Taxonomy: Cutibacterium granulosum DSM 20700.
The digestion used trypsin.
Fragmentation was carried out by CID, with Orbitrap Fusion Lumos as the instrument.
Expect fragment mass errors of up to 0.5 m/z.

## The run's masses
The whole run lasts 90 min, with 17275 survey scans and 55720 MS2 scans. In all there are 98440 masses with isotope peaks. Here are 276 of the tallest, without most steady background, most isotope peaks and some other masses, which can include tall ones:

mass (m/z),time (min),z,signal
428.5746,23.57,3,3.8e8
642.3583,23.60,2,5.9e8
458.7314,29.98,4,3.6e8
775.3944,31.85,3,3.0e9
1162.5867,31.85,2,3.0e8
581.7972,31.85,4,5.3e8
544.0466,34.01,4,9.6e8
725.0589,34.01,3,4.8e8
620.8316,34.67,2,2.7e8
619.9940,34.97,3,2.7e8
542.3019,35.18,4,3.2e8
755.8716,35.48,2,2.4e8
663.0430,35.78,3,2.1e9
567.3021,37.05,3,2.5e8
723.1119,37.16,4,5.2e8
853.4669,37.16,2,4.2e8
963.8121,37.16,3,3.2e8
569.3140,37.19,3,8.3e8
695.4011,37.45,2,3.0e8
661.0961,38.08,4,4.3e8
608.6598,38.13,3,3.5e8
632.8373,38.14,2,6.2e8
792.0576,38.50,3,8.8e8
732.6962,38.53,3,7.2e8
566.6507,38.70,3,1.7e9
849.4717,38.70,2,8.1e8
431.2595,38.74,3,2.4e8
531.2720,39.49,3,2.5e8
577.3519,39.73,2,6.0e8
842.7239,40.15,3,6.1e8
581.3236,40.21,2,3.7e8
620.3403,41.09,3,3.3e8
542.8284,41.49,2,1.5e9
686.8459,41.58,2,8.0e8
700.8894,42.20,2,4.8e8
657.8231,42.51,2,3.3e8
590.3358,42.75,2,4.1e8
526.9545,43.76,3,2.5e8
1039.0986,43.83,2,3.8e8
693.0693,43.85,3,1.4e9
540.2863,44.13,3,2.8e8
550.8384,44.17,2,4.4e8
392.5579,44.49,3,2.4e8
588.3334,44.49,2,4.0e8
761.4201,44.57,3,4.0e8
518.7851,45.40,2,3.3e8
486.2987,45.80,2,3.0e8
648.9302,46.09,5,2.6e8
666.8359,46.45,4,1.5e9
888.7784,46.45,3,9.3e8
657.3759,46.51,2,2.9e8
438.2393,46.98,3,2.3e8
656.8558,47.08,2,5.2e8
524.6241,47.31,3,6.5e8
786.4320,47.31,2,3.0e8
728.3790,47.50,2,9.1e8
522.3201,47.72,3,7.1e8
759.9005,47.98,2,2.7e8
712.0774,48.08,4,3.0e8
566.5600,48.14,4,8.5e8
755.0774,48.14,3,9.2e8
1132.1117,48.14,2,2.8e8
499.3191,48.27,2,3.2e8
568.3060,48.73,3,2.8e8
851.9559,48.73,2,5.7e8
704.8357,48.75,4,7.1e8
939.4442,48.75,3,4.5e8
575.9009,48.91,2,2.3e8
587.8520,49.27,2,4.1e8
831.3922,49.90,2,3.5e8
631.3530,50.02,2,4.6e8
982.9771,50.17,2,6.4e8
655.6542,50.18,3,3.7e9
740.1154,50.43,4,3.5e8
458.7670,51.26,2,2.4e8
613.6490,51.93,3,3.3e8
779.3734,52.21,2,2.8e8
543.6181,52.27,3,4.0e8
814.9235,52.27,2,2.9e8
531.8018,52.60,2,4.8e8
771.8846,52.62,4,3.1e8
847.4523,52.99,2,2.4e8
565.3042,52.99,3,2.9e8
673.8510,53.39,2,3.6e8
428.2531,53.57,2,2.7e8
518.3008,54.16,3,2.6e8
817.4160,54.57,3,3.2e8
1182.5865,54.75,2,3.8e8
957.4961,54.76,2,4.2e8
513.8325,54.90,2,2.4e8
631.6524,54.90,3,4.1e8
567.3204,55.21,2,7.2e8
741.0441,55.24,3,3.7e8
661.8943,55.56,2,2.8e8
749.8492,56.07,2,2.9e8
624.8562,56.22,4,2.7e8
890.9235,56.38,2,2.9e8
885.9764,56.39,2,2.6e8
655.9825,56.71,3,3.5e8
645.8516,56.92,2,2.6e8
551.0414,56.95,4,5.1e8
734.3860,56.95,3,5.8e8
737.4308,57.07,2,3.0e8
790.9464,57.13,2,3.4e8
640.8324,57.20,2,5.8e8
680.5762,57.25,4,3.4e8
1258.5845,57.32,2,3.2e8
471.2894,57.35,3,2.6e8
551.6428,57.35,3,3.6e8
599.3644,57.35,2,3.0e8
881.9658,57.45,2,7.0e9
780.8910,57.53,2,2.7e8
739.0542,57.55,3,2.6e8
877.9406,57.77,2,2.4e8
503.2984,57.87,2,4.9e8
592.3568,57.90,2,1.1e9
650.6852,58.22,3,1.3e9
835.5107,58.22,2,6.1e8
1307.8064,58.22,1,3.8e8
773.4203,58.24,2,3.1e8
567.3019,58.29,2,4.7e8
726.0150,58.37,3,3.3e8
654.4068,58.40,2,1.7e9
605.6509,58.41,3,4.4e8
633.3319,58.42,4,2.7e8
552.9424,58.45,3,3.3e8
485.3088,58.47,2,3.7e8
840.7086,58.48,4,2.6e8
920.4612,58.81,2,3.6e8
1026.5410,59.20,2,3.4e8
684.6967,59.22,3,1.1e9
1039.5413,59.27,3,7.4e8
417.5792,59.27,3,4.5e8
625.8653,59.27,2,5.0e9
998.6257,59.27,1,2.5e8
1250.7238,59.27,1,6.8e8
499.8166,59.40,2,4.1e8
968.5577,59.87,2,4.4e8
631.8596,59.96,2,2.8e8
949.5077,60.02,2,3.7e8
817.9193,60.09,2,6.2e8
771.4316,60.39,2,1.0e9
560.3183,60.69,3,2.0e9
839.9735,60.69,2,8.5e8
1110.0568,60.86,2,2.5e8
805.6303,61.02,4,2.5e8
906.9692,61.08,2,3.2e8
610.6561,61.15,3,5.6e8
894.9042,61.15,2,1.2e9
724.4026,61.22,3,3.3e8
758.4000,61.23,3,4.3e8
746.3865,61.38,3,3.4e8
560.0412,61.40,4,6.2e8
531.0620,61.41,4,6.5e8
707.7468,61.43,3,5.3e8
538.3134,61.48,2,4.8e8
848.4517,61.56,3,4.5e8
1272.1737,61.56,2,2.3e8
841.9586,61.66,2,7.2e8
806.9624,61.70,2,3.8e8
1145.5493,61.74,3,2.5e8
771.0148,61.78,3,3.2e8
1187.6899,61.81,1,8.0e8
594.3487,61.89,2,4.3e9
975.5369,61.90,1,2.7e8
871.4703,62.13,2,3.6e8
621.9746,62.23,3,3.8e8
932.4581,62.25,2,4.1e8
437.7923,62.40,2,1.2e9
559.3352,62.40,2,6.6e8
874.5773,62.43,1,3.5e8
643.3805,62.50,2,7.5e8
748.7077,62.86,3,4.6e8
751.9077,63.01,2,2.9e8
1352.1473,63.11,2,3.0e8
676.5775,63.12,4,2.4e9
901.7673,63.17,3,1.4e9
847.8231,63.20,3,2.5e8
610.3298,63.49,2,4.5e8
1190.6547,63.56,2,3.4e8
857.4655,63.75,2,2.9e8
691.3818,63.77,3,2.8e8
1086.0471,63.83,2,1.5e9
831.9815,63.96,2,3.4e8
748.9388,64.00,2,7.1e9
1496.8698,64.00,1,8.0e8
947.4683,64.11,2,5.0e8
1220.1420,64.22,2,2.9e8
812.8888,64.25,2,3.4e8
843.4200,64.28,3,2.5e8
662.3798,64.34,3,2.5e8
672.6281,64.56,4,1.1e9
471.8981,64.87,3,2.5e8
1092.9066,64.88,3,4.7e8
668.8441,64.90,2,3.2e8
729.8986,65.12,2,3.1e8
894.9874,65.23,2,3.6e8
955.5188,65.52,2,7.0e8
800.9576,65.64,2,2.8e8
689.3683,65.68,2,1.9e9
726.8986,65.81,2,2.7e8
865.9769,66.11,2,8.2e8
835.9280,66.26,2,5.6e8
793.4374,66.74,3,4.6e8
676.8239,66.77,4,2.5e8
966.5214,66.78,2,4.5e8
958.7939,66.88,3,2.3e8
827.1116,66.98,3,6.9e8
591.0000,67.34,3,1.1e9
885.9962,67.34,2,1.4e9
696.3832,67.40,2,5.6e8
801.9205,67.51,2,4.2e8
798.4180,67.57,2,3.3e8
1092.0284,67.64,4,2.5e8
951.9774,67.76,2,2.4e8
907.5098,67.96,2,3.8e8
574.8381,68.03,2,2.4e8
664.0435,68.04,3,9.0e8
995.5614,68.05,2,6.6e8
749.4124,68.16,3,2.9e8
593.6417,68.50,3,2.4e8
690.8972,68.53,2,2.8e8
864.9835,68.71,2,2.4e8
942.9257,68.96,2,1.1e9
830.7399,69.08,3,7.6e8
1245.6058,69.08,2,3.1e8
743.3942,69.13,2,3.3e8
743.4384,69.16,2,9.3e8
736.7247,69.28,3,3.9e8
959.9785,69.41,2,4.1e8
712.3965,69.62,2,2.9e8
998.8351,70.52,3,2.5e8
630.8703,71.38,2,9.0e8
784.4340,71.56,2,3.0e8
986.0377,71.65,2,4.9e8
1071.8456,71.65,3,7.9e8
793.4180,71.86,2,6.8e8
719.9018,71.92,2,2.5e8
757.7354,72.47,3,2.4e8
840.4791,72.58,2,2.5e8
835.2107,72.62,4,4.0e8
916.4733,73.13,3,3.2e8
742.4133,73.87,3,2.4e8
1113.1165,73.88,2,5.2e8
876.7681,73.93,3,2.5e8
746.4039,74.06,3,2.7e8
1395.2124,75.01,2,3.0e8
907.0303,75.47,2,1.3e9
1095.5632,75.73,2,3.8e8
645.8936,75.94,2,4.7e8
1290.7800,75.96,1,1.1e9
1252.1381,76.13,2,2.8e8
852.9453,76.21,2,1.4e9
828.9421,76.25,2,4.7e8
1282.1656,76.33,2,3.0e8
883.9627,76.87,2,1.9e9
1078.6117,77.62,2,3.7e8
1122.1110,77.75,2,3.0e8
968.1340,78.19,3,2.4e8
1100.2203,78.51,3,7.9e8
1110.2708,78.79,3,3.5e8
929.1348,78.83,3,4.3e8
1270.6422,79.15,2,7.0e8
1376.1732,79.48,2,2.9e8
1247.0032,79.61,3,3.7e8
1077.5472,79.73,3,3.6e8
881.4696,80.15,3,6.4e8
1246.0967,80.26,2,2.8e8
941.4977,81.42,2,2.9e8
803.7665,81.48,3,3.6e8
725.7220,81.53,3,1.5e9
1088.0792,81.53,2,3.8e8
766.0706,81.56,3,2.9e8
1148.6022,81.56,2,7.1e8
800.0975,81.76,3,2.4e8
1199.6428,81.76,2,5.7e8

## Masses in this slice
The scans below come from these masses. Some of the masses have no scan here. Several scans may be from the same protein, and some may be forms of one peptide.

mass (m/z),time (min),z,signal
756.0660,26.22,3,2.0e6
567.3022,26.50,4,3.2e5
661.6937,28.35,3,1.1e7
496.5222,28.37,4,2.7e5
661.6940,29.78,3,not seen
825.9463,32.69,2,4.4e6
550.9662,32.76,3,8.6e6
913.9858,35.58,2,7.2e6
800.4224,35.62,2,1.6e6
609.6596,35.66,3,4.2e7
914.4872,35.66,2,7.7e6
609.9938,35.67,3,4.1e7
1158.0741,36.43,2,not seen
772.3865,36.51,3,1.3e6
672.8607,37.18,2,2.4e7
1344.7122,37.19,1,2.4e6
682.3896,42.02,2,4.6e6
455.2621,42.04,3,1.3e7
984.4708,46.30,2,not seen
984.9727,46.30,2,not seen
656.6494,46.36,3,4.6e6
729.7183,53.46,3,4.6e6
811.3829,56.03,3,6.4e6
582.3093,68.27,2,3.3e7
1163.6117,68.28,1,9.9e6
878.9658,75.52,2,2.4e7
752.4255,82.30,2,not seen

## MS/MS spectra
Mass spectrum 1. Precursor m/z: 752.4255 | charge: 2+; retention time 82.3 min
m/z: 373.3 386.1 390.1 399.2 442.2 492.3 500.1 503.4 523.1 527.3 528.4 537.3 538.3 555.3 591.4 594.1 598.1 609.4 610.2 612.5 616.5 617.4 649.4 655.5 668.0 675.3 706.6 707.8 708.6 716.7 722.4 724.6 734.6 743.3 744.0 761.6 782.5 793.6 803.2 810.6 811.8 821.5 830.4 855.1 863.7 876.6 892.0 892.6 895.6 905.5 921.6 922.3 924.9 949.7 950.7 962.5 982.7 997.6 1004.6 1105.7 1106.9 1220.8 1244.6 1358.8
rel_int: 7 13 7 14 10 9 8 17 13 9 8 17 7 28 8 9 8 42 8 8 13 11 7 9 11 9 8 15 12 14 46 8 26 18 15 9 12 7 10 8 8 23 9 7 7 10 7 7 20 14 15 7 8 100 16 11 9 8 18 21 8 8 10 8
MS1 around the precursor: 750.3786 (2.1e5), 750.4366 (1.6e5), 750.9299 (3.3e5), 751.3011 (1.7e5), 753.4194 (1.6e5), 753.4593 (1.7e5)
Peptide call: LGLDGVGAVLSFDIK, near certain, 99%
Protein: O-acetylhomoserine aminocarboxypropyltransferase (L860_07210, A0A9X5LTG9)
Fragment annotation: b4+ (399.2) | b6-H2O+ (537.3) | b6+ (555.3) | y5-H2O+ (591.4) | y5+ (609.4) | b7+ (612.5) | a8+ (655.5) | y6+ (722.4) | precursor-H2O++ (743.3) | b9+ (782.5) | y7+ (821.5) | y8+ (892.6) | b10+ (895.6) | y9+ (949.7) | y9+ iso1 (950.7) | b11+ (982.7) | y11+ (1105.7) | y11+ iso1 (1106.9) | y12+ (1220.8) | b13+ (1244.6)

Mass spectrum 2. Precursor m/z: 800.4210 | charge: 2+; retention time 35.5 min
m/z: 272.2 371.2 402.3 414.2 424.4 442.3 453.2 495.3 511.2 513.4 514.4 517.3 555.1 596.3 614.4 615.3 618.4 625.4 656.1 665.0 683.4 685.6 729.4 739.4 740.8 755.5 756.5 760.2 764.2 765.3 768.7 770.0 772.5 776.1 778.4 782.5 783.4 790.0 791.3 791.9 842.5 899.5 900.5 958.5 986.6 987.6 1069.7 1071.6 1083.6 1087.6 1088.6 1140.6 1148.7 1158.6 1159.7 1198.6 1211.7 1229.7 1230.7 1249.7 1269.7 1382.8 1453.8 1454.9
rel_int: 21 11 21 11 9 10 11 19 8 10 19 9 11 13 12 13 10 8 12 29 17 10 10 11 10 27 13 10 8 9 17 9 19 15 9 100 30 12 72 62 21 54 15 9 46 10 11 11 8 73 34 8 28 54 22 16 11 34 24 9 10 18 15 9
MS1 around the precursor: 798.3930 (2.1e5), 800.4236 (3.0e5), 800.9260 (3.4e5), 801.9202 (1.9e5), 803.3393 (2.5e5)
Peptide call: TGIVAATSGSHTDALAK, near certain, 99%
Protein: Periplasmic binding protein/LacI sugar binding domain-containing protein (H641_09753, U1F7Q0)
Fragment annotation: b3+ (272.2) | b4+ (371.2) | y4+ (402.3) | b5-H2O+ (424.4) | b5+ (442.3) | b6-H2O+ (495.3) | b6+ (513.4) | y5+ (517.3) | b7-H2O+ (596.3) | b7+ (614.4) | y13++ (615.3) | y6+ (618.4) | y14++ (665.0) | b8-H2O+ (683.4) | y7+ (755.5) | y7+ iso1 (756.5) | precursor-H2O++ (791.3) | y8+ (842.5) | y9+ (899.5) | y9+ iso1 (900.5) | y10+ (986.6) | y10+ iso1 (987.6) | b12+ (1083.6) | y11+ (1087.6) | y11+ iso1 (1088.6) | y12-H2O+ (1140.6) | y12+ (1158.6) | y12+ iso1 (1159.7) | b13+ (1198.6) | y13+ (1229.7) | y13+ iso1 (1230.7) | b14+ (1269.7) | b15+ (1382.8) | b16+ (1453.8) | b16+ iso1 (1454.9)

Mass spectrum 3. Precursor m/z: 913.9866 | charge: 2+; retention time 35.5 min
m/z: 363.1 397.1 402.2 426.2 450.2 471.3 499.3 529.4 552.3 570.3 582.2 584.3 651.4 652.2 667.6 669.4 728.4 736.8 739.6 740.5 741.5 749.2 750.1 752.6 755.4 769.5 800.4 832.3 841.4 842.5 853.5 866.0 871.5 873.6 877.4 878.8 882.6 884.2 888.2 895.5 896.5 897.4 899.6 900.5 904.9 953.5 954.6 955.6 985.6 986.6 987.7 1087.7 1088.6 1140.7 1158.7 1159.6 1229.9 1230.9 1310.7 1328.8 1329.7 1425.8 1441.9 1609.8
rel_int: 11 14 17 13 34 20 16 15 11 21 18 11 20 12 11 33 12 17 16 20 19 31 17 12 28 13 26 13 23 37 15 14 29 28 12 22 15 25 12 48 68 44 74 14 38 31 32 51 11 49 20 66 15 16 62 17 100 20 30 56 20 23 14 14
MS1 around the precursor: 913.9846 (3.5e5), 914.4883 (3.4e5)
Relative to scan 2, this peptide measures about 227.13 Da heavier. The peaks in common include that scan's y4+, y7+, y8+, y9+, y10+, y11+, y12+ and y13+. Moved by the same mass: scan 2's b3+ to 499.3 (b6+ here), b5+ to 669.4 (b8+ here), b6+ to 740.5 (b9+ here), b7+ to 841.4 (b10+ here), b12+ to 1310.7 (b15+ here).
Peptide call: AGVTGIVAATSGSHTDALAK, near certain, 99%
Protein: Periplasmic binding protein/LacI sugar binding domain-containing protein (H641_09753, U1F7Q0)
Fragment annotation: y4+ (402.2) | a6+ (471.3) | b6+ (499.3) | a7+ (570.3) | b8-H2O+ (651.4) | b8+ (669.4) | b9+ (740.5) | y7+ (755.4) | y17++ (800.4) | b10+ (841.4) | y8+ (842.5) | y19++ (878.8) | y9+ (899.6) | y9+ iso1 (900.5) | precursor-H2O++ (904.9) | b12+ (985.6) | y10+ (986.6) | y10+ iso1 (987.7) | y11+ (1087.7) | y11+ iso1 (1088.6) | y12-H2O+ (1140.7) | y12+ (1158.7) | y12+ iso1 (1159.6) | y13+ (1229.9) | y13+ iso1 (1230.9) | b15+ (1310.7) | y14+ (1328.8) | y14+ iso1 (1329.7) | b16+ (1425.8) | y15+ (1441.9) | b18+ (1609.8)

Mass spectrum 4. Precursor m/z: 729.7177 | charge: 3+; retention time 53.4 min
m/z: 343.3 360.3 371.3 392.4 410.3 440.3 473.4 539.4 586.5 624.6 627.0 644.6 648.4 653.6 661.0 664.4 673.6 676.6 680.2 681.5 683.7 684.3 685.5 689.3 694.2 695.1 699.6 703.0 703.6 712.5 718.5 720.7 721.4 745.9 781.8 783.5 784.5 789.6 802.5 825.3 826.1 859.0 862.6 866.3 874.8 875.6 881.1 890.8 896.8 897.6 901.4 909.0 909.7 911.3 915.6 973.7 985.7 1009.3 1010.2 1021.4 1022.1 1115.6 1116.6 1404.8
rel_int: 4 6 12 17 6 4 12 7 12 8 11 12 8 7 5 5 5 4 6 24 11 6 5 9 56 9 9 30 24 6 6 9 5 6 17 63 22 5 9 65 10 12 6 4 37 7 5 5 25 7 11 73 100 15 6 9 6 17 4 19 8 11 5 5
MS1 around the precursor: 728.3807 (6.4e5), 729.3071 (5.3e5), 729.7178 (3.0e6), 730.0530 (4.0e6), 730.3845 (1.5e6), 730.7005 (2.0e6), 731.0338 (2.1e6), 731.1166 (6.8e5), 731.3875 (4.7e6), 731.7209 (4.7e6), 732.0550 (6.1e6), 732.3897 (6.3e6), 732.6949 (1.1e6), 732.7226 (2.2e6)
Peptide call: unidentified

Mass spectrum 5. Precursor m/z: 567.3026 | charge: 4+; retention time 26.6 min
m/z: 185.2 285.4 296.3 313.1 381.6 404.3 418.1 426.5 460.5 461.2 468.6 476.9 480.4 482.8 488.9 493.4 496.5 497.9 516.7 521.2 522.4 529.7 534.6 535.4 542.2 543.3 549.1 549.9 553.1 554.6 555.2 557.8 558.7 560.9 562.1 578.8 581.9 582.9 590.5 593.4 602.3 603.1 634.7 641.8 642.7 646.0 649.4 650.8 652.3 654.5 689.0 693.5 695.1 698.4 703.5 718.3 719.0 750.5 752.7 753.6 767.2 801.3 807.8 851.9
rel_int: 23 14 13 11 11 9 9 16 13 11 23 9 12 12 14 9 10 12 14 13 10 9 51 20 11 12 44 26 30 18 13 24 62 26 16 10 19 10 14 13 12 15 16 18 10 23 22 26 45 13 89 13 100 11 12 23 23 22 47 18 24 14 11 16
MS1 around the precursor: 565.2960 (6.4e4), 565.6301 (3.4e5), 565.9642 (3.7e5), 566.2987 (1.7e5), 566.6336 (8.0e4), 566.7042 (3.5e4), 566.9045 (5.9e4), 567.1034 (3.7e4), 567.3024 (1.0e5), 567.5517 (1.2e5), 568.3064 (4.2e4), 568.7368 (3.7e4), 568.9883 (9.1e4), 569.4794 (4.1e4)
Peptide call: LAQGGHGIEIQVVSDKGSSQGAK, near certain, 99%
Protein: Periplasmic binding protein/LacI sugar binding domain-containing protein (H641_09753, U1F7Q0)
Fragment annotation: b2+ (185.2) | b3+ (313.1) | b10++ (488.9) | b11++ (553.1) | y12++ (581.9) | b12++ (602.3) | y13++ (646.0) | b13++ or y20+++ (652.3) | y21+++ or b14++ (695.1) | b15++ (752.7) | y15++ (767.2) | y17++ (851.9)

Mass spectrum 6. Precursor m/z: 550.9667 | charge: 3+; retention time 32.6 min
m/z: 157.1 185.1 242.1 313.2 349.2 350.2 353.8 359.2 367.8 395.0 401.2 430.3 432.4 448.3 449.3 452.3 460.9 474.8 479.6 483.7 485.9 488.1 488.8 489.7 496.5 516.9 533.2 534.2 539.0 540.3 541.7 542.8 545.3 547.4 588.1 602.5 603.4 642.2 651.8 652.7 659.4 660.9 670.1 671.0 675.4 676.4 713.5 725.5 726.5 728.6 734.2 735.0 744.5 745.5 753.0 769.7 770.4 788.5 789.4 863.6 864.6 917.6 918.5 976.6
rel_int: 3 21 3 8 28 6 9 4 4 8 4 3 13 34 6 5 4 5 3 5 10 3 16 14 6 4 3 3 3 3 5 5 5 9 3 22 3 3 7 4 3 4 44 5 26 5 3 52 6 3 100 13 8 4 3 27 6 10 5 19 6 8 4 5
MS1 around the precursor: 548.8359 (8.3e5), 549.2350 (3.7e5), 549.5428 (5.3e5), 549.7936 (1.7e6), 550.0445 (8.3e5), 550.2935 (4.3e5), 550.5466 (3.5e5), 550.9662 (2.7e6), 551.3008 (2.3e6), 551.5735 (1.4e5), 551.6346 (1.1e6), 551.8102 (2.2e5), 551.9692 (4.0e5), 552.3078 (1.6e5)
Against scan 5, this peptide measures about 615.30 Da lighter. Recurring here: scan 5's b2+, b3+, b10++, b12++ and b15++.
Peptide call: LAQGGHGIEIQVVSDK, near certain, 99%
Protein: Periplasmic binding protein/LacI sugar binding domain-containing protein (H641_09753, U1F7Q0)
Fragment annotation: b2+ (185.1) | b3+ (313.2) | y3+ (349.2) | y3+ iso1 (350.2) | b8++ (367.8) | y7++ (395.0) | y4-H2O+ (430.3) | b9++ (432.4) | y4+ (448.3) | y4+ iso1 (449.3) | b10++ (488.8) | y5+ (547.4) | b12++ (602.5) | y13++ (670.1) | y6+ (675.4) | y6+ iso1 (676.4) | y14++ (734.2) | b15++ (753.0) | y15++ (769.7) | y7+ (788.5) | y7+ iso1 (789.4) | b9+ (863.6) | b9+ iso1 (864.6) | y8+ (917.6) | y8+ iso1 (918.5) | b10+ (976.6)

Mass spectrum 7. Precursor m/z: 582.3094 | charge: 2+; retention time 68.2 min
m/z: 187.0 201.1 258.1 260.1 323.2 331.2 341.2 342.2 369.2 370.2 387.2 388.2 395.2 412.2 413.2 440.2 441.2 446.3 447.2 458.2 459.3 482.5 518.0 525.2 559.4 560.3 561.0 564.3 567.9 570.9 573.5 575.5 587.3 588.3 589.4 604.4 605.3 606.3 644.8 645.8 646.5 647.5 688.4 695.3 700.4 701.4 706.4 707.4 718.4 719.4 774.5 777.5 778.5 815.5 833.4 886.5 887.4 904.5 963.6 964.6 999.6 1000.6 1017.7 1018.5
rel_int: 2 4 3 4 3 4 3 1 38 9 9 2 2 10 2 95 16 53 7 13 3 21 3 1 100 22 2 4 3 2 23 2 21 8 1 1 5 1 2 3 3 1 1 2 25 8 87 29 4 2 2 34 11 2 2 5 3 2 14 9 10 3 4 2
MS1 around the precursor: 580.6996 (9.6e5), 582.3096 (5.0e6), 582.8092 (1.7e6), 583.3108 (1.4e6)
Peptide call: EAWAFIDALK, near certain, 99%
Protein: O-acetylhomoserine aminocarboxypropyltransferase (L860_07210, A0A9X5LTG9)
Fragment annotation: b2+ (201.1) | y2+ (260.1) | y3+ (331.2) | b3-H2O+ (369.2) | b3-H2O+ iso1 (370.2) | b3+ (387.2) | b3+ iso1 (388.2) | b4-H2O+ (440.2) | b4-H2O+ iso1 (441.2) | y4+ (446.3) | y4+ iso1 (447.2) | b4+ (458.2) | b4+ iso1 (459.3) | y8++ (482.5) | y9++ (518.0) | y5+ (559.4) | y5+ iso1 (560.3) | precursor-H2O++ (573.5) | b5-H2O+ (587.3) | b5+ (605.3) | b5+ iso1 (606.3) | y6-H2O+ (688.4) | b6-H2O+ (700.4) | y6+ (706.4) | y6+ iso1 (707.4) | b6+ (718.4) | b6+ iso1 (719.4) | y7+ (777.5) | y7+ iso1 (778.5) | b7-H2O+ (815.5) | b7+ (833.4) | b8-H2O+ (886.5) | b8-H2O+ iso1 (887.4) | y8+ (963.6) | y8+ iso1 (964.6) | b9-H2O+ (999.6) | b9-H2O+ iso1 (1000.6)

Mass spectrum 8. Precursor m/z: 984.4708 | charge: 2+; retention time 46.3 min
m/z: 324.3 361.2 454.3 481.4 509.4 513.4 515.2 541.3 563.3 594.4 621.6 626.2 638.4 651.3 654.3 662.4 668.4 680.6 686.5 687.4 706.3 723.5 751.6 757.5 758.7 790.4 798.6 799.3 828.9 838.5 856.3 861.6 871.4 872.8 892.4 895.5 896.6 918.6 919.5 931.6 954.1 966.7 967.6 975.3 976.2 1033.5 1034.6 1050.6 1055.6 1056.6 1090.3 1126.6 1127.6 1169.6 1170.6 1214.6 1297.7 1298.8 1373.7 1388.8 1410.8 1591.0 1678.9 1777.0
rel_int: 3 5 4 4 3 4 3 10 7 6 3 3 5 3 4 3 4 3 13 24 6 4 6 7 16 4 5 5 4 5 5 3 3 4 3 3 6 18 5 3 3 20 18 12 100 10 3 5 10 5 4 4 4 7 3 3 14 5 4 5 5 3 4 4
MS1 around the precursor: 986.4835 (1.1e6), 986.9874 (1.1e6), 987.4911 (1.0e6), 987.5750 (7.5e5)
Peptide call: QGGEWIGNAHGAQVAMWR, near certain, 99%
Protein: Periplasmic binding protein/LacI sugar binding domain-containing protein (H641_09753, U1F7Q0)
Fragment annotation: y2+ (361.2) | b5-NH3+ (541.3) | y4+ (563.3) | b6-NH3+ (654.3) | y5+ (662.4) | y6+ (790.4) | y7+ (861.6) | b9-H2O+ (895.5) | b9-NH3+ (896.6) | y8+ (918.6) | y8+ iso1 (919.5) | precursor-H2O++ (975.3) | b10-NH3+ (1033.5) | b10-NH3+ iso1 (1034.6) | b10+ (1050.6) | y9+ (1055.6) | y9+ iso1 (1056.6) | y10+ (1126.6) | y12+ (1297.7) | y12+ iso1 (1298.8) | b14-NH3+ (1388.8) | y13+ (1410.8)

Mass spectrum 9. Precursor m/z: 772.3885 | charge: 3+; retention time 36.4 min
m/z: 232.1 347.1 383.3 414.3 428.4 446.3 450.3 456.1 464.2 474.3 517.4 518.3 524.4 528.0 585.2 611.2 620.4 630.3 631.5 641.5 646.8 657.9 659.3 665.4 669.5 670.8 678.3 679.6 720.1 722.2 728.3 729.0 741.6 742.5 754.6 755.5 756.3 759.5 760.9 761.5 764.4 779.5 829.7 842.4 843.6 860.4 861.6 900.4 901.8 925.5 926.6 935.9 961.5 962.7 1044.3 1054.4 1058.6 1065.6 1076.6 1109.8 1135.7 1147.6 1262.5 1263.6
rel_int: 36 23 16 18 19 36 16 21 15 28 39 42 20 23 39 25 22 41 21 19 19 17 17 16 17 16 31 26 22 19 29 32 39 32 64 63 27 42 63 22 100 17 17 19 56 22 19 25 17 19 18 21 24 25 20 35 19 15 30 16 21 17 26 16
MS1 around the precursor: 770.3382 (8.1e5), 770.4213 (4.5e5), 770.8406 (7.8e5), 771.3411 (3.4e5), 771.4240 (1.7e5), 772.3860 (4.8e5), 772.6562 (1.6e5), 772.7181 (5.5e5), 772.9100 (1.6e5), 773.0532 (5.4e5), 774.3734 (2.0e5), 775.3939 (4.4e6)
Peptide call: RFAVHGSGLQDADTTEIAVDGR, near certain, 99%
Protein: Periplasmic binding protein/LacI sugar binding domain-containing protein (H641_09753, U1F7Q0)
Fragment annotation: y2+ (232.1) | y3+ (347.1) | y4+ (446.3) | b4+ (474.3) | y5+ (517.4) | b11++ (585.2) | b5+ or b12-H2O++ (611.2) | b12++ (620.4) | y6+ (630.3) | y6+ iso1 (631.5) | b13++ (678.3) | b14++ (728.3) | y7+ (759.5) | b16++ (843.6) | y8+ (860.4) | b9+ (925.5) | y9+ (961.5) | y10+ (1076.6) | y11+ (1147.6) | y12+ (1262.5) | y12+ iso1 (1263.6)

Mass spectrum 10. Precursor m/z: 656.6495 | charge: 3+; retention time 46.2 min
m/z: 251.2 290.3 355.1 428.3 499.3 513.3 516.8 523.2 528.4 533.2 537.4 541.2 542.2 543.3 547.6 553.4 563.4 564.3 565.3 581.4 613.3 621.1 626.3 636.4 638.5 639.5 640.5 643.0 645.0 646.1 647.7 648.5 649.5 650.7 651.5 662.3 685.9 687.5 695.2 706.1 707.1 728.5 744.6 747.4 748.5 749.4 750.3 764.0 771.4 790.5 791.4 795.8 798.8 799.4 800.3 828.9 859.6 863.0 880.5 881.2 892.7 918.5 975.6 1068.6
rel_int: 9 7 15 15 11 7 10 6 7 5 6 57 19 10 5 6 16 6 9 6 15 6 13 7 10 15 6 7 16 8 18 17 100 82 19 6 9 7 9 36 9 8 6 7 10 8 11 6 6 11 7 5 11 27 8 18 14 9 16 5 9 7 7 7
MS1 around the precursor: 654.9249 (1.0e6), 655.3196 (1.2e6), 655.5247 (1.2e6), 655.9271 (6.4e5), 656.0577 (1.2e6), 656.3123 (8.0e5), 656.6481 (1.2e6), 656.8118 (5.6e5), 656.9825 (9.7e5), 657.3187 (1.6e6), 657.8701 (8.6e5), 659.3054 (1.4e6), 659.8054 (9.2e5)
Same neutral mass as scan 8, at another charge and at about the same time. The peaks in common include scan 8's y4+, y5+, y6+ and y8+.
Peptide call: QGGEWIGNAHGAQVAMWR, near certain, 99%
Protein: Periplasmic binding protein/LacI sugar binding domain-containing protein (H641_09753, U1F7Q0)
Fragment annotation: b4-NH3+ (355.1) | b10-H2O++ (516.8) | y9++ (528.4) | b5-NH3+ (541.2) | b5-NH3+ iso1 (542.2) | y4+ (563.4) | y4+ iso1 (564.3) | y11++ (621.1) | b13-H2O++ (645.0) | y12++ (649.5) | y5+ (662.3) | y13++ (706.1) | b7+ (728.5) | y6+ (790.5) | y6+ iso1 (791.4) | y14++ (798.8) | y8+ (918.5)

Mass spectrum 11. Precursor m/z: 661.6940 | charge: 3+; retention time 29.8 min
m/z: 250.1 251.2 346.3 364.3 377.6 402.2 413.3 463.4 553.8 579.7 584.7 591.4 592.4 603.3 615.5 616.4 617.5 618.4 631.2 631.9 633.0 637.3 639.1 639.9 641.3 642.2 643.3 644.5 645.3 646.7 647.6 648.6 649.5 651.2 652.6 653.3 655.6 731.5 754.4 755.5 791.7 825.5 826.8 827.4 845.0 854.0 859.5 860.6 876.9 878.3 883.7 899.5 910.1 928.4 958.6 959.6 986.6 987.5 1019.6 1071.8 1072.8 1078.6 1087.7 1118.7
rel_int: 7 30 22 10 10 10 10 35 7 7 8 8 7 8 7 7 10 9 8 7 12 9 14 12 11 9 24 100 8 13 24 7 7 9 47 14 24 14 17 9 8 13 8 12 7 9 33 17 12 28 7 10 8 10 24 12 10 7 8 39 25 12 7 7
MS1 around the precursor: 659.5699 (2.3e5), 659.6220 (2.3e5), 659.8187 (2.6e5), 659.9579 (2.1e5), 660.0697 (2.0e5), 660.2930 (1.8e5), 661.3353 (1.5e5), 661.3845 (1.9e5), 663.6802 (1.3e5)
Against scan 3, this peptide measures about 156.10 Da heavier. Recurring here: scan 3's y4+, y9+, y10+ and y11+. Moved by the same mass: scan 3's b8+ to 825.5 (b9+ here).
Peptide call: RAGVTGIVAATSGSHTDALAK, near certain, 99%
Protein: Periplasmic binding protein/LacI sugar binding domain-containing protein (H641_09753, U1F7Q0)
Fragment annotation: y4+ (402.2) | b9++ (413.3) | y12++ (579.7) | b7-H2O+ (637.3) | b8+ (754.4) | b17++ or y17-H2O++ (791.7) | b9+ (825.5) | b18++ (826.8) | b19++ (883.7) | y9+ (899.5) | b20-H2O++ (910.1) | y10+ (986.6) | y10+ iso1 (987.5) | y11+ (1087.7)

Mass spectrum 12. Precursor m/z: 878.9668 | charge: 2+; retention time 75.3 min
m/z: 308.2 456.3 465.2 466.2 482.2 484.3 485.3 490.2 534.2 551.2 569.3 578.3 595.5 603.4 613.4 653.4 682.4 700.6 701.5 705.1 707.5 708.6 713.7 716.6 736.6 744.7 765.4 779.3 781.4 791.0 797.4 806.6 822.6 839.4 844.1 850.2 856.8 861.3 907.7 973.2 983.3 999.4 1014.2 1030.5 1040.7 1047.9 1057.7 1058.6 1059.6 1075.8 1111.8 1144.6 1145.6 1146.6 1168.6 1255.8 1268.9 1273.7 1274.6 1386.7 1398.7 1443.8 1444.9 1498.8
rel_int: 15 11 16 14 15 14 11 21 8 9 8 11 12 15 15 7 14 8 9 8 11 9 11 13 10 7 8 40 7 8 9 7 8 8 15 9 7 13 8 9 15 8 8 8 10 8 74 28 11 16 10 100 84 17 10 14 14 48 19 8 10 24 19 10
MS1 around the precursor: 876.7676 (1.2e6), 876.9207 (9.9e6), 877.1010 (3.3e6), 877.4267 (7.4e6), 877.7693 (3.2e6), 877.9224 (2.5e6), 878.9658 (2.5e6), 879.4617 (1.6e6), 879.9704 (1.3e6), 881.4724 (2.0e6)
Peptide call: LSIGLESPEDIIDDLK, near certain, 99%
Protein: O-acetylhomoserine aminocarboxypropyltransferase (L860_07210, A0A9X5LTG9)
Fragment annotation: a5+ (456.3) | b5+ (484.3) | y4+ (490.2) | b6-H2O+ (595.5) | y5+ (603.4) | b6+ (613.4) | b7-H2O+ (682.4) | b7+ (700.6) | y6+ (716.6) | y14++ (779.3) | b8+ (797.4) | y15++ (822.6) | y9+ (1057.7) | y9+ iso1 (1058.6) | y10+ (1144.6) | y10+ iso1 (1145.6) | y11+ (1273.7) | y11+ iso1 (1274.6) | y12+ (1386.7) | y13+ (1443.8) | y13+ iso1 (1444.9)

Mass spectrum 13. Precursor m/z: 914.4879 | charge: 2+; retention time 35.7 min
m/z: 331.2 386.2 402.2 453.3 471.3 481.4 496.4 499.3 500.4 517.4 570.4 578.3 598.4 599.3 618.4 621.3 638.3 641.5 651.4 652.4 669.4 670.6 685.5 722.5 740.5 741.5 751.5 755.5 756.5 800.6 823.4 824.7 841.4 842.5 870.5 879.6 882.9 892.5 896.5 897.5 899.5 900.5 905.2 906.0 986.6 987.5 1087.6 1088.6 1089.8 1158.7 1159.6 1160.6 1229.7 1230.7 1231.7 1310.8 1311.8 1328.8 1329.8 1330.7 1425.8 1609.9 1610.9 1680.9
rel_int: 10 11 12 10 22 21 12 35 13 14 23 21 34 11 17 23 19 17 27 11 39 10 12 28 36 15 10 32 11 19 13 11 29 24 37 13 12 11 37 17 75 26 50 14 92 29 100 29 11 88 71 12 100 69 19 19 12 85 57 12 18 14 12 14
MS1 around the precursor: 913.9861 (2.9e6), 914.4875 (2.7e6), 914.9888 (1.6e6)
Peptide call: AGVTGIVAATSGSHTDALAK with an M+1 precursor, near certain, 99%
Protein: Periplasmic binding protein/LacI sugar binding domain-containing protein (H641_09753, U1F7Q0)
Fragment annotation: y3+ (331.2) | b5+ (386.2) | y4+ (402.2) | a6+ (471.3) | b6-H2O+ (481.4) | b6+ (499.3) | b6+ iso1 (500.4) | y5+ (517.4) | a7+ (570.4) | b7+ (598.4) | b7+ iso1 (599.3) | y6+ (618.4) | a8+ (641.5) | b8-H2O+ (651.4) | b8-H2O+ iso1 (652.4) | b8+ (669.4) | b9-H2O+ (722.5) | b9+ (740.5) | b9+ iso1 (741.5) | y7+ (755.5) | y7+ iso1 (756.5) | y17++ (800.6) | b10-H2O+ (823.4) | y8+ (842.5) | y9+ (899.5) | y9+ iso1 (900.5) | precursor-H2O++ (905.2) | y10+ (986.6) | y10+ iso1 (987.5) | y11+ (1087.6) | y11+ iso1 (1088.6) | y12+ (1158.7) | y12+ iso1 (1159.6) | y13+ (1229.7) | y13+ iso1 (1230.7) | y14+ (1328.8) | y14+ iso1 (1329.8) | b16+ (1425.8) | b18+ (1609.9) | b18+ iso1 (1610.9) | b19+ (1680.9)

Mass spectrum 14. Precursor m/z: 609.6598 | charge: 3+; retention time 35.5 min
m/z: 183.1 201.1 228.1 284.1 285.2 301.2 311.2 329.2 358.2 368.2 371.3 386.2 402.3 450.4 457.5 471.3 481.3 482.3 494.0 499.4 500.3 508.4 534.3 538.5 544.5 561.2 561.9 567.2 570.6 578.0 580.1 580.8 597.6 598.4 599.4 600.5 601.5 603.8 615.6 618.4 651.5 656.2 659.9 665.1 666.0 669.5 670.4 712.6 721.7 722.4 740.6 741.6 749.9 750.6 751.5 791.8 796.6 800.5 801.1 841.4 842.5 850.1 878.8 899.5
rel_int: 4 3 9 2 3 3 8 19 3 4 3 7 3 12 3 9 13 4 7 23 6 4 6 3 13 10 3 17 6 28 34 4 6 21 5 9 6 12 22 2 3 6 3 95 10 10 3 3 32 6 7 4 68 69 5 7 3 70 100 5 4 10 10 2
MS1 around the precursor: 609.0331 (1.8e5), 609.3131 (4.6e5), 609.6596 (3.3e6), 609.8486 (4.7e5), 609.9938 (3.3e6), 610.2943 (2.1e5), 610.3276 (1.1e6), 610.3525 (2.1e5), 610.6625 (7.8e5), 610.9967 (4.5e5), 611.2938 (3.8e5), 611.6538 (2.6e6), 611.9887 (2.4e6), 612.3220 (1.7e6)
Same neutral mass as scan 3, in a different charge state and at about the same time. Shared peaks include scan 3's b6+, b8+, y4+, y9+, y17++ and y19++.
Peptide call: AGVTGIVAATSGSHTDALAK, near certain, 99%
Protein: Periplasmic binding protein/LacI sugar binding domain-containing protein (H641_09753, U1F7Q0)
Fragment annotation: b3+ (228.1) | b4-H2O+ (311.2) | b4+ (329.2) | b5-H2O+ (368.2) | b5+ (386.2) | y4+ (402.3) | y9++ (450.4) | a6+ (471.3) | b6-H2O+ or y15+++ (481.3) | b6+ (499.4) | y11++ (544.5) | y18+++ (567.2) | y12++ (580.1) | b7+ (598.4) | b7+ iso1 (599.4) | precursor-H2O+++ (603.8) | y13++ (615.6) | y6+ (618.4) | y14++ (665.1) | b8+ (669.5) | b8+ iso1 (670.4) | y15++ (721.7) | b9-H2O+ (722.4) | y16++ (749.9) | y17++ (800.5) | y18++ (850.1) | y19++ (878.8) | y9+ (899.5)

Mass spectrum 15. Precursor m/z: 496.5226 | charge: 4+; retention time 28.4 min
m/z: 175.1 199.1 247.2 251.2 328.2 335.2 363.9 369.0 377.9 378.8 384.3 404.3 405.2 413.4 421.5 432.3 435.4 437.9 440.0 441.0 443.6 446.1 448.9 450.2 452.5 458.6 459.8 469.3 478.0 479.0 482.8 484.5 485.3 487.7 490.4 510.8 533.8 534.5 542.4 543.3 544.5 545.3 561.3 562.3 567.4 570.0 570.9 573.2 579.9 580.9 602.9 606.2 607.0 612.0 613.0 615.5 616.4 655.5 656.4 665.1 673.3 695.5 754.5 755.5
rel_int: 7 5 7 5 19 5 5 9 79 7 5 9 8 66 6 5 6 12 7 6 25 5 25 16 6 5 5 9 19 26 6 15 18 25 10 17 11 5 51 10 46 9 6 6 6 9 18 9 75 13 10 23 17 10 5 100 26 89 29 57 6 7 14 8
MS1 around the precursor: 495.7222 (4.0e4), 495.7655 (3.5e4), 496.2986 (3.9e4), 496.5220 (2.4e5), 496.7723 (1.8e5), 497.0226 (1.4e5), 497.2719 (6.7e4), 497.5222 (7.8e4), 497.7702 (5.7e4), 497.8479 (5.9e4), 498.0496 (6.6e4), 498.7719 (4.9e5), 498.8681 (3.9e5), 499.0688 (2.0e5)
The same neutral mass as scan 11, at another charge. The peaks in common include that scan's b8+, b9++ and y12++.
Peptide call: RAGVTGIVAATSGSHTDALAK, near certain, 99%
Protein: Periplasmic binding protein/LacI sugar binding domain-containing protein (H641_09753, U1F7Q0)
Fragment annotation: b7++ (328.2) | b8++ (377.9) | b9++ (413.4) | b10++ (448.9) | b5+ (485.3) | b11-H2O++ (490.4) | b6+ (542.4) | b6+ iso1 (543.3) | y11++ (544.5) | y12++ (579.9) | y13++ (615.5) | b7+ (655.5) | b7+ iso1 (656.4) | y14++ (665.1) | b8+ (754.5)

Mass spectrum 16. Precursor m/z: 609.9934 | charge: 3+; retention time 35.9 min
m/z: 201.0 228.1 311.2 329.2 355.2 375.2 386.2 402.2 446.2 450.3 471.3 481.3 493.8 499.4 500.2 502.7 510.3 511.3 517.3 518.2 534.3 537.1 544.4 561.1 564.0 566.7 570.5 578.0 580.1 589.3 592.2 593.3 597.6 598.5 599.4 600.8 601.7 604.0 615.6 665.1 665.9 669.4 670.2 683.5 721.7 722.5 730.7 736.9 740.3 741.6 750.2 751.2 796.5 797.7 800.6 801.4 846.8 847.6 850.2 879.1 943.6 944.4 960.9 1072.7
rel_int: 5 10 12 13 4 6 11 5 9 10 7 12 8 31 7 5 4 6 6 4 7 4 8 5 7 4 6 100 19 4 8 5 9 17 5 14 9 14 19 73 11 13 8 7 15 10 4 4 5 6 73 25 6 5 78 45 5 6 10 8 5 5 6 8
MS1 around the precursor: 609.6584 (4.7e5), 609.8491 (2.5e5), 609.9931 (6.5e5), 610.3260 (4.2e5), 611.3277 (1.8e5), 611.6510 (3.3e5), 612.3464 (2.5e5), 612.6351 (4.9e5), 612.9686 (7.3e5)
Peptide call: AGVTGIVAATSGSHTDALAK with an M+1 precursor, near certain, 99%
Protein: Periplasmic binding protein/LacI sugar binding domain-containing protein (H641_09753, U1F7Q0)
Fragment annotation: b3+ (228.1) | b4-H2O+ (311.2) | b4+ (329.2) | b5+ (386.2) | y4+ (402.2) | y9++ (450.3) | a6+ (471.3) | b6-H2O+ (481.3) | b6+ (499.4) | b6+ iso1 (500.2) | y5+ (517.3) | y11++ (544.4) | y12++ (580.1) | b7+ (598.5) | b7+ iso1 (599.4) | precursor-H2O+++ (604.0) | y13++ (615.6) | y14++ (665.1) | b8+ (669.4) | y15++ (721.7) | y16++ (750.2) | b18-H2O++ (796.5) | y17++ (800.6) | y18++ (850.2) | b13+ (1072.7)

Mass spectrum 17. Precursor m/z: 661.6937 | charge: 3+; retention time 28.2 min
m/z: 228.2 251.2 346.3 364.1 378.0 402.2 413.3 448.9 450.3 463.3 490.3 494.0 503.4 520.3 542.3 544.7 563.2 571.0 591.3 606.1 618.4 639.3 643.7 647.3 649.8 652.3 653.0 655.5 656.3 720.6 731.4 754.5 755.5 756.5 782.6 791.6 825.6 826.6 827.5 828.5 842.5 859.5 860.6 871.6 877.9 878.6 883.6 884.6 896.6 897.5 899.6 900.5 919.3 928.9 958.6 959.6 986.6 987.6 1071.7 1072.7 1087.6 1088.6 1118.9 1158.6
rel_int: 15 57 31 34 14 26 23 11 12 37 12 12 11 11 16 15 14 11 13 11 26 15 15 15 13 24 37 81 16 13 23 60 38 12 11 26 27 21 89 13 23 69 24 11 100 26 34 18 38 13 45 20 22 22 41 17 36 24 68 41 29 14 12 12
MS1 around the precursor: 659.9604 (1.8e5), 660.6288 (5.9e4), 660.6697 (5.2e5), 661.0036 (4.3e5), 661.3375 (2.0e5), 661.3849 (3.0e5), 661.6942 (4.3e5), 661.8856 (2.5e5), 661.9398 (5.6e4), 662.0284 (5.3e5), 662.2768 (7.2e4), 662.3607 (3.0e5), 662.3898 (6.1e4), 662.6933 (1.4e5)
Same precursor as scan 11, but 2 min earlier. The peaks in common include scan 11's b8+, b9+, b9++, b19++, y4+, y9+, y10+ and y11+.
Peptide call: RAGVTGIVAATSGSHTDALAK, near certain, 99%
Protein: Periplasmic binding protein/LacI sugar binding domain-containing protein (H641_09753, U1F7Q0)
Fragment annotation: b2+ (228.2) | b8++ (378.0) | y4+ (402.2) | b9++ (413.3) | b10++ (448.9) | y10++ (494.0) | b6+ (542.3) | y11++ (544.7) | y6+ (618.4) | b7+ (655.5) | b7+ iso1 (656.3) | b8+ (754.5) | y7+ (755.5) | y7+ iso1 (756.5) | b17-H2O++ (782.6) | b17++ or y17-H2O++ (791.6) | b9+ (825.6) | y8+ (842.5) | y19++ or b10-H2O+ (878.6) | b19++ (883.6) | b10+ (896.6) | b10+ iso1 (897.5) | y9+ (899.6) | y9+ iso1 (900.5) | b20++ (919.3) | y10+ (986.6) | y10+ iso1 (987.6) | y11+ (1087.6) | y11+ iso1 (1088.6) | y12+ (1158.6)

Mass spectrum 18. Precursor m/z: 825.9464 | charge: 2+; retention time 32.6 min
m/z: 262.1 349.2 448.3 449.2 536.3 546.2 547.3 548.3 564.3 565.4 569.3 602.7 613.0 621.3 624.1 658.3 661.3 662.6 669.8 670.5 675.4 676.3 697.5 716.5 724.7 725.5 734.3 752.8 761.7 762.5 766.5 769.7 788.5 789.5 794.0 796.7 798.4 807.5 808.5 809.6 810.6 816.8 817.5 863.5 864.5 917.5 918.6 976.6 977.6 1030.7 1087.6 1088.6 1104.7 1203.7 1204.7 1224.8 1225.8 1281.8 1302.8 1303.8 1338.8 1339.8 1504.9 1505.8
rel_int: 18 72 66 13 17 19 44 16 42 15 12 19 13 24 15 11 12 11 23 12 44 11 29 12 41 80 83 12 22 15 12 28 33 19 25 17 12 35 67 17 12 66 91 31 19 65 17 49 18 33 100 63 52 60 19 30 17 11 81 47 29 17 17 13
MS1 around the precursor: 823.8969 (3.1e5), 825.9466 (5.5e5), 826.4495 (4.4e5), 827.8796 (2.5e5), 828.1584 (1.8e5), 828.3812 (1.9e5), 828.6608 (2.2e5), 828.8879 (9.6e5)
Same neutral mass as scan 6, in a different charge state and at about the same time. Recurring here: scan 6's b10+, y3+, y4+, y6+, y7+, y8+, y13++ and y15++.
Peptide call: LAQGGHGIEIQVVSDK, near certain, 99%
Protein: Periplasmic binding protein/LacI sugar binding domain-containing protein (H641_09753, U1F7Q0)
Fragment annotation: y2+ (262.1) | y3+ (349.2) | y4+ (448.3) | y4+ iso1 (449.2) | a6+ (536.3) | y5+ or b6-NH3+ (547.3) | b6+ (564.3) | b6+ iso1 (565.4) | y11++ (613.0) | b7+ (621.3) | y6-NH3+ (658.3) | y13++ (669.8) | y6+ (675.4) | y6+ iso1 (676.3) | b8-H2O+ (716.5) | b8+ or y14++ (734.3) | y15++ (769.7) | y7+ (788.5) | y7+ iso1 (789.5) | precursor-H2O++ (816.8) | b9+ (863.5) | b9+ iso1 (864.5) | y8+ (917.5) | y8+ iso1 (918.6) | b10+ (976.6) | b10+ iso1 (977.6) | y9+ (1030.7) | y10+ (1087.6) | y10+ iso1 (1088.6) | b11+ (1104.7) | b12+ (1203.7) | b12+ iso1 (1204.7) | y11+ (1224.8) | y11+ iso1 (1225.8) | y12+ (1281.8) | b13+ (1302.8) | b13+ iso1 (1303.8) | y13+ (1338.8) | y13+ iso1 (1339.8) | b15+ (1504.9) | b15+ iso1 (1505.8)

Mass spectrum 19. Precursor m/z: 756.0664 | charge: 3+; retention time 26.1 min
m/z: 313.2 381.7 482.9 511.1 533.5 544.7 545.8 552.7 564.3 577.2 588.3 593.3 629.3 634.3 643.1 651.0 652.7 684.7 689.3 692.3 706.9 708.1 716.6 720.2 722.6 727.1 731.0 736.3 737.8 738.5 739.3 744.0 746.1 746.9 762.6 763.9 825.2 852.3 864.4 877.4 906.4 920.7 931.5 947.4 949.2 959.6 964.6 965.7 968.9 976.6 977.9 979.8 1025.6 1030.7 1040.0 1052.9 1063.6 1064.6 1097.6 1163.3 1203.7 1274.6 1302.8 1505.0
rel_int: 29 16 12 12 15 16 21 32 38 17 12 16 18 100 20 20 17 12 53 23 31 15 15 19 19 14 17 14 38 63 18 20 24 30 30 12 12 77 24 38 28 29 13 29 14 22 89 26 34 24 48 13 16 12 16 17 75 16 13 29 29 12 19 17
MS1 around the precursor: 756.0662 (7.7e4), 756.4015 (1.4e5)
The same neutral mass as scan 5, in a different charge state. Recurring here: scan 5's b3+, b11++ and y17++.
Peptide call: LAQGGHGIEIQVVSDKGSSQGAK, near certain, 99%
Protein: Periplasmic binding protein/LacI sugar binding domain-containing protein (H641_09753, U1F7Q0)
Fragment annotation: b3+ (313.2) | y8++ (381.7) | y10++ (482.9) | b11++ (552.7) | b6+ or b17+++ (564.3) | y6+ (577.2) | y7+ (634.3) | b13-H2O++ (643.1) | b15-H2O++ (744.0) | y8+ (762.6) | y17++ (852.3) | y9+ (877.4) | y18++ (920.7) | y19++ (949.2) | b10-NH3+ (959.6) | y10+ (964.6) | y10+ iso1 (965.7) | b10+ (976.6) | y20++ (977.9) | y11+ (1063.6) | y11+ iso1 (1064.6) | b12+ (1203.7) | b13+ (1302.8) | b15+ (1505.0)

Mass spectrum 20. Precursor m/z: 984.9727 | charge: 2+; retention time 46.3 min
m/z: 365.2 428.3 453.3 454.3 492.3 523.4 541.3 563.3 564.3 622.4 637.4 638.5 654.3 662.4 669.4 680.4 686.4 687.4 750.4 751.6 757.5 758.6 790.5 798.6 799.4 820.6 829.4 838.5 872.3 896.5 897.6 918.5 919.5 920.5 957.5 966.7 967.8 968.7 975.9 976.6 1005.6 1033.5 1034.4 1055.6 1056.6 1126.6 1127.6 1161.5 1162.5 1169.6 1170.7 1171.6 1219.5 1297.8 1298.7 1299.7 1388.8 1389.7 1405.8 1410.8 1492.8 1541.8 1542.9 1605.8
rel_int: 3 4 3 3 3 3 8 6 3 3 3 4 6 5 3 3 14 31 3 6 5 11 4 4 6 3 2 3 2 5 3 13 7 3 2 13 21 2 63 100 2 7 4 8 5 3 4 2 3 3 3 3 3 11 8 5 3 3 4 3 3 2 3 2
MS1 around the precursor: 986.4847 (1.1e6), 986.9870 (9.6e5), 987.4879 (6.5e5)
Peptide call: QGGEWIGNAHGAQVAMWR with an M+1 precursor, near certain, 99%
Protein: Periplasmic binding protein/LacI sugar binding domain-containing protein (H641_09753, U1F7Q0)
Fragment annotation: y3+ (492.3) | b5-NH3+ (541.3) | y4+ (563.3) | b6-NH3+ (654.3) | y5+ (662.4) | y6+ (790.5) | b9-NH3+ (896.5) | b9-NH3+ iso1 (897.6) | y8+ (918.5) | y8+ iso1 (919.5) | precursor-H2O++ (975.9) | b10-NH3+ (1033.5) | b10-NH3+ iso1 (1034.4) | y9+ (1055.6) | y9+ iso1 (1056.6) | y10+ (1126.6) | b12-NH3+ (1161.5) | y12+ (1297.8) | y12+ iso1 (1298.7) | b14-NH3+ (1388.8) | b14-NH3+ iso1 (1389.7) | b14+ (1405.8) | y13+ (1410.8)

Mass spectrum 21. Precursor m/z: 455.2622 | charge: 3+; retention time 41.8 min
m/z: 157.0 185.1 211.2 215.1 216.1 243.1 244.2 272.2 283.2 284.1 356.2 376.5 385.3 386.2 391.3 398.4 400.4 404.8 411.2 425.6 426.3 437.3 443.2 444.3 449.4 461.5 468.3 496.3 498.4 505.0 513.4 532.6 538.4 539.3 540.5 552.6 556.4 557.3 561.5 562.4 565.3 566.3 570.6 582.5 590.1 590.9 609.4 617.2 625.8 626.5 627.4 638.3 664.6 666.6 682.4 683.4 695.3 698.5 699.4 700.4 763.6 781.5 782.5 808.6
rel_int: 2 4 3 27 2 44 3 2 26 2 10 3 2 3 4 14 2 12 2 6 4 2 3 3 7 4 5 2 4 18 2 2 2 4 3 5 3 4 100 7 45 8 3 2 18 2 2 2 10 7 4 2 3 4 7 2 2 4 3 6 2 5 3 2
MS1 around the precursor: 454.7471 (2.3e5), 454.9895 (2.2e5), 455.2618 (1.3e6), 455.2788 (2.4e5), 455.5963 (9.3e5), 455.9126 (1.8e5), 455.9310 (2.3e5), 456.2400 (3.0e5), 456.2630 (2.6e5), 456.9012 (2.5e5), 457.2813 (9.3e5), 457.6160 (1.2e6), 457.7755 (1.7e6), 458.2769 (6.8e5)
Peptide call: IELSLGSVPGHVR, near certain, 99%
Protein: Periplasmic binding protein/LacI sugar binding domain-containing protein (H641_09753, U1F7Q0)
Fragment annotation: a2+ (215.1) | b2+ (243.1) | y5++ (283.2) | b3+ (356.2) | y8++ (404.8) | y3+ (411.2) | b4+ (443.2) | y4+ (468.3) | y10++ (505.0) | b5+ (556.4) | y11++ (561.5) | y5+ (565.3) | y5+ iso1 (566.3) | y12++ (625.8) | b7+ (700.4)

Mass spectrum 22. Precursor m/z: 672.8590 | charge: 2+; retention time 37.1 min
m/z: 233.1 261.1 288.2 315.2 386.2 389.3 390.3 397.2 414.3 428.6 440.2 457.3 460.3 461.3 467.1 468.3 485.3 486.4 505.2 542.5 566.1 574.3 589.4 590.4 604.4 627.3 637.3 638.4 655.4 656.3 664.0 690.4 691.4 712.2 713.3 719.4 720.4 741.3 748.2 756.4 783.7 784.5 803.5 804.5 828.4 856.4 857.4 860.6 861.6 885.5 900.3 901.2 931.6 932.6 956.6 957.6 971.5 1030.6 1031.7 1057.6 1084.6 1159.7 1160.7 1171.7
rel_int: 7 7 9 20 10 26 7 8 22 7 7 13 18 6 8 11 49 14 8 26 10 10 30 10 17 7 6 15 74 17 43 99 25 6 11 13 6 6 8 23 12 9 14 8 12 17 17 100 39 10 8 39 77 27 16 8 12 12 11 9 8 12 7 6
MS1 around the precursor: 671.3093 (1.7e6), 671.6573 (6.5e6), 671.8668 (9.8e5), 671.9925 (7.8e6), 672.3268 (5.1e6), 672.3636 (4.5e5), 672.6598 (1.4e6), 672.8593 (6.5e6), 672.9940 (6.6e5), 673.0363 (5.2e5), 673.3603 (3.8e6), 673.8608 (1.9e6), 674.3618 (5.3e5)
Peptide call: GQEVAGITEATIR, near certain, 99%
Protein: O-acetylhomoserine aminocarboxypropyltransferase (L860_07210, A0A9X5LTG9)
Fragment annotation: y2+ (288.2) | b3+ (315.2) | a4+ (386.2) | y3+ (389.3) | y3+ iso1 (390.3) | b4-NH3+ (397.2) | b4+ (414.3) | a5+ (457.3) | y4+ (460.3) | y4+ iso1 (461.3) | b5-NH3+ (468.3) | b5+ (485.3) | b5+ iso1 (486.4) | y5+ (589.4) | y5+ iso1 (590.4) | b7-H2O+ (637.3) | b7-NH3+ (638.4) | b7+ (655.4) | b7+ iso1 (656.3) | precursor-H2O++ (664.0) | y6+ (690.4) | y6+ iso1 (691.4) | b8+ (756.4) | y7+ (803.5) | y7+ iso1 (804.5) | y8+ (860.6) | y8+ iso1 (861.6) | b9+ (885.5) | y9+ (931.6) | y9+ iso1 (932.6) | b10+ (956.6) | b10+ iso1 (957.6) | y10+ (1030.6) | b11+ (1057.6) | y11+ (1159.7) | y11+ iso1 (1160.7)

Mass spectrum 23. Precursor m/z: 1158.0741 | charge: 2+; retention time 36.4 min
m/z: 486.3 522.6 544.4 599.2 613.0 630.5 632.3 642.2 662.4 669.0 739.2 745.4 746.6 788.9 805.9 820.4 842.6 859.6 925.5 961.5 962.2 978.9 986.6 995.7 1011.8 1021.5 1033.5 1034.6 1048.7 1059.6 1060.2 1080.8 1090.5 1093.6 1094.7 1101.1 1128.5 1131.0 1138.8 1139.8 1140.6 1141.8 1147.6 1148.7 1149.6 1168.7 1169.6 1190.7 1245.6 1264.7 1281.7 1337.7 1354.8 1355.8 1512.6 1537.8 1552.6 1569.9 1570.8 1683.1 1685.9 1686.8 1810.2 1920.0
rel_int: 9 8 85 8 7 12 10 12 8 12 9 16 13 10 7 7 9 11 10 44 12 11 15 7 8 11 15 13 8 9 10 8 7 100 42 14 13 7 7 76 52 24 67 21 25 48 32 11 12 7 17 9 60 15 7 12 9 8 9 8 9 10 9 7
The same neutral mass as scan 9, at another charge and at about the same time. The peaks in common include that scan's b9+, y6+, y9+ and y11+.
Peptide call: RFAVHGSGLQDADTTEIAVDGR, toss-up, 60%
Protein: Periplasmic binding protein/LacI sugar binding domain-containing protein (H641_09753, U1F7Q0), if the peptide is right
Fragment annotation: y6+ (630.5) | y8-H2O+ (842.6) | b9+ (925.5) | y9+ (961.5) | y19-H2O++ (962.2) | y10-NH3+ (1059.6) | y11+ (1147.6) | y11+ iso1 (1148.7) | b11+ (1168.7) | b11+ iso1 (1169.6) | y12-NH3+ (1245.6) | b13-NH3+ (1337.7) | b13+ (1354.8) | b13+ iso1 (1355.8) | b16+ (1685.9) | y17-H2O+ (1686.8)

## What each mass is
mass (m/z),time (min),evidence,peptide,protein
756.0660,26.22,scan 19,LAQGGHGIEIQVVSDKGSSQGAK,Periplasmic binding protein/LacI sugar binding domain-containing protein (U1F7Q0)
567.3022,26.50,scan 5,LAQGGHGIEIQVVSDKGSSQGAK,Periplasmic binding protein/LacI sugar binding domain-containing protein (U1F7Q0)
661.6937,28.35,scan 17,RAGVTGIVAATSGSHTDALAK,Periplasmic binding protein/LacI sugar binding domain-containing protein (U1F7Q0)
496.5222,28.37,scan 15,RAGVTGIVAATSGSHTDALAK,Periplasmic binding protein/LacI sugar binding domain-containing protein (U1F7Q0)
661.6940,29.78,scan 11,RAGVTGIVAATSGSHTDALAK,Periplasmic binding protein/LacI sugar binding domain-containing protein (U1F7Q0)
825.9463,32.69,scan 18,LAQGGHGIEIQVVSDK,Periplasmic binding protein/LacI sugar binding domain-containing protein (U1F7Q0)
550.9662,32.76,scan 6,LAQGGHGIEIQVVSDK,Periplasmic binding protein/LacI sugar binding domain-containing protein (U1F7Q0)
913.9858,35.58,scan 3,AGVTGIVAATSGSHTDALAK,Periplasmic binding protein/LacI sugar binding domain-containing protein (U1F7Q0)
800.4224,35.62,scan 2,TGIVAATSGSHTDALAK,Periplasmic binding protein/LacI sugar binding domain-containing protein (U1F7Q0)
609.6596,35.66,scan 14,AGVTGIVAATSGSHTDALAK,Periplasmic binding protein/LacI sugar binding domain-containing protein (U1F7Q0)
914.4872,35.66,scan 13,AGVTGIVAATSGSHTDALAK with an M+1 precursor,Periplasmic binding protein/LacI sugar binding domain-containing protein (U1F7Q0)
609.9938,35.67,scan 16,AGVTGIVAATSGSHTDALAK with an M+1 precursor,Periplasmic binding protein/LacI sugar binding domain-containing protein (U1F7Q0)
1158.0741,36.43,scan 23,RFAVHGSGLQDADTTEIAVDGR (uncertain),"Periplasmic binding protein/LacI sugar binding domain-containing protein (U1F7Q0), if the peptide is right"
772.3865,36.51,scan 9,RFAVHGSGLQDADTTEIAVDGR,Periplasmic binding protein/LacI sugar binding domain-containing protein (U1F7Q0)
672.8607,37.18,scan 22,GQEVAGITEATIR,O-acetylhomoserine aminocarboxypropyltransferase (A0A9X5LTG9)
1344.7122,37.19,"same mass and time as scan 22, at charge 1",GQEVAGITEATIR,O-acetylhomoserine aminocarboxypropyltransferase (A0A9X5LTG9)
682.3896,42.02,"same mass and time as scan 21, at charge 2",IELSLGSVPGHVR,Periplasmic binding protein/LacI sugar binding domain-containing protein (U1F7Q0)
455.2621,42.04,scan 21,IELSLGSVPGHVR,Periplasmic binding protein/LacI sugar binding domain-containing protein (U1F7Q0)
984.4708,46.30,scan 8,QGGEWIGNAHGAQVAMWR,Periplasmic binding protein/LacI sugar binding domain-containing protein (U1F7Q0)
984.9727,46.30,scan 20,QGGEWIGNAHGAQVAMWR with an M+1 precursor,Periplasmic binding protein/LacI sugar binding domain-containing protein (U1F7Q0)
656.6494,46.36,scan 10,QGGEWIGNAHGAQVAMWR,Periplasmic binding protein/LacI sugar binding domain-containing protein (U1F7Q0)
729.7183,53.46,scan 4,no label,-
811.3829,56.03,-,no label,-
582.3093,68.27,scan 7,EAWAFIDALK,O-acetylhomoserine aminocarboxypropyltransferase (A0A9X5LTG9)
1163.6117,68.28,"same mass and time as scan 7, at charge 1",EAWAFIDALK,O-acetylhomoserine aminocarboxypropyltransferase (A0A9X5LTG9)
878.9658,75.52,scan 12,LSIGLESPEDIIDDLK,O-acetylhomoserine aminocarboxypropyltransferase (A0A9X5LTG9)
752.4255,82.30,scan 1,LGLDGVGAVLSFDIK,O-acetylhomoserine aminocarboxypropyltransferase (A0A9X5LTG9)

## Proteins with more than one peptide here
- Scans 1, 7, 12 and 22: 4 peptides of O-acetylhomoserine aminocarboxypropyltransferase (L860_07210, A0A9X5LTG9). These scans cover residues 345-359, 364-373 and 403-431 of its 440 residues.
- Scans 2, 3, 5, 6, 8, 9, 10, 11, 13, 14, 15, 16, 17, 18, 19, 20 and 21: 8 peptides of Periplasmic binding protein/LacI sugar binding domain-containing protein (H641_09753, U1F7Q0). These scans cover residues 57-69, 82-122, 130-150 and 199-220 of its 424 residues. Scan 23 may belong here too.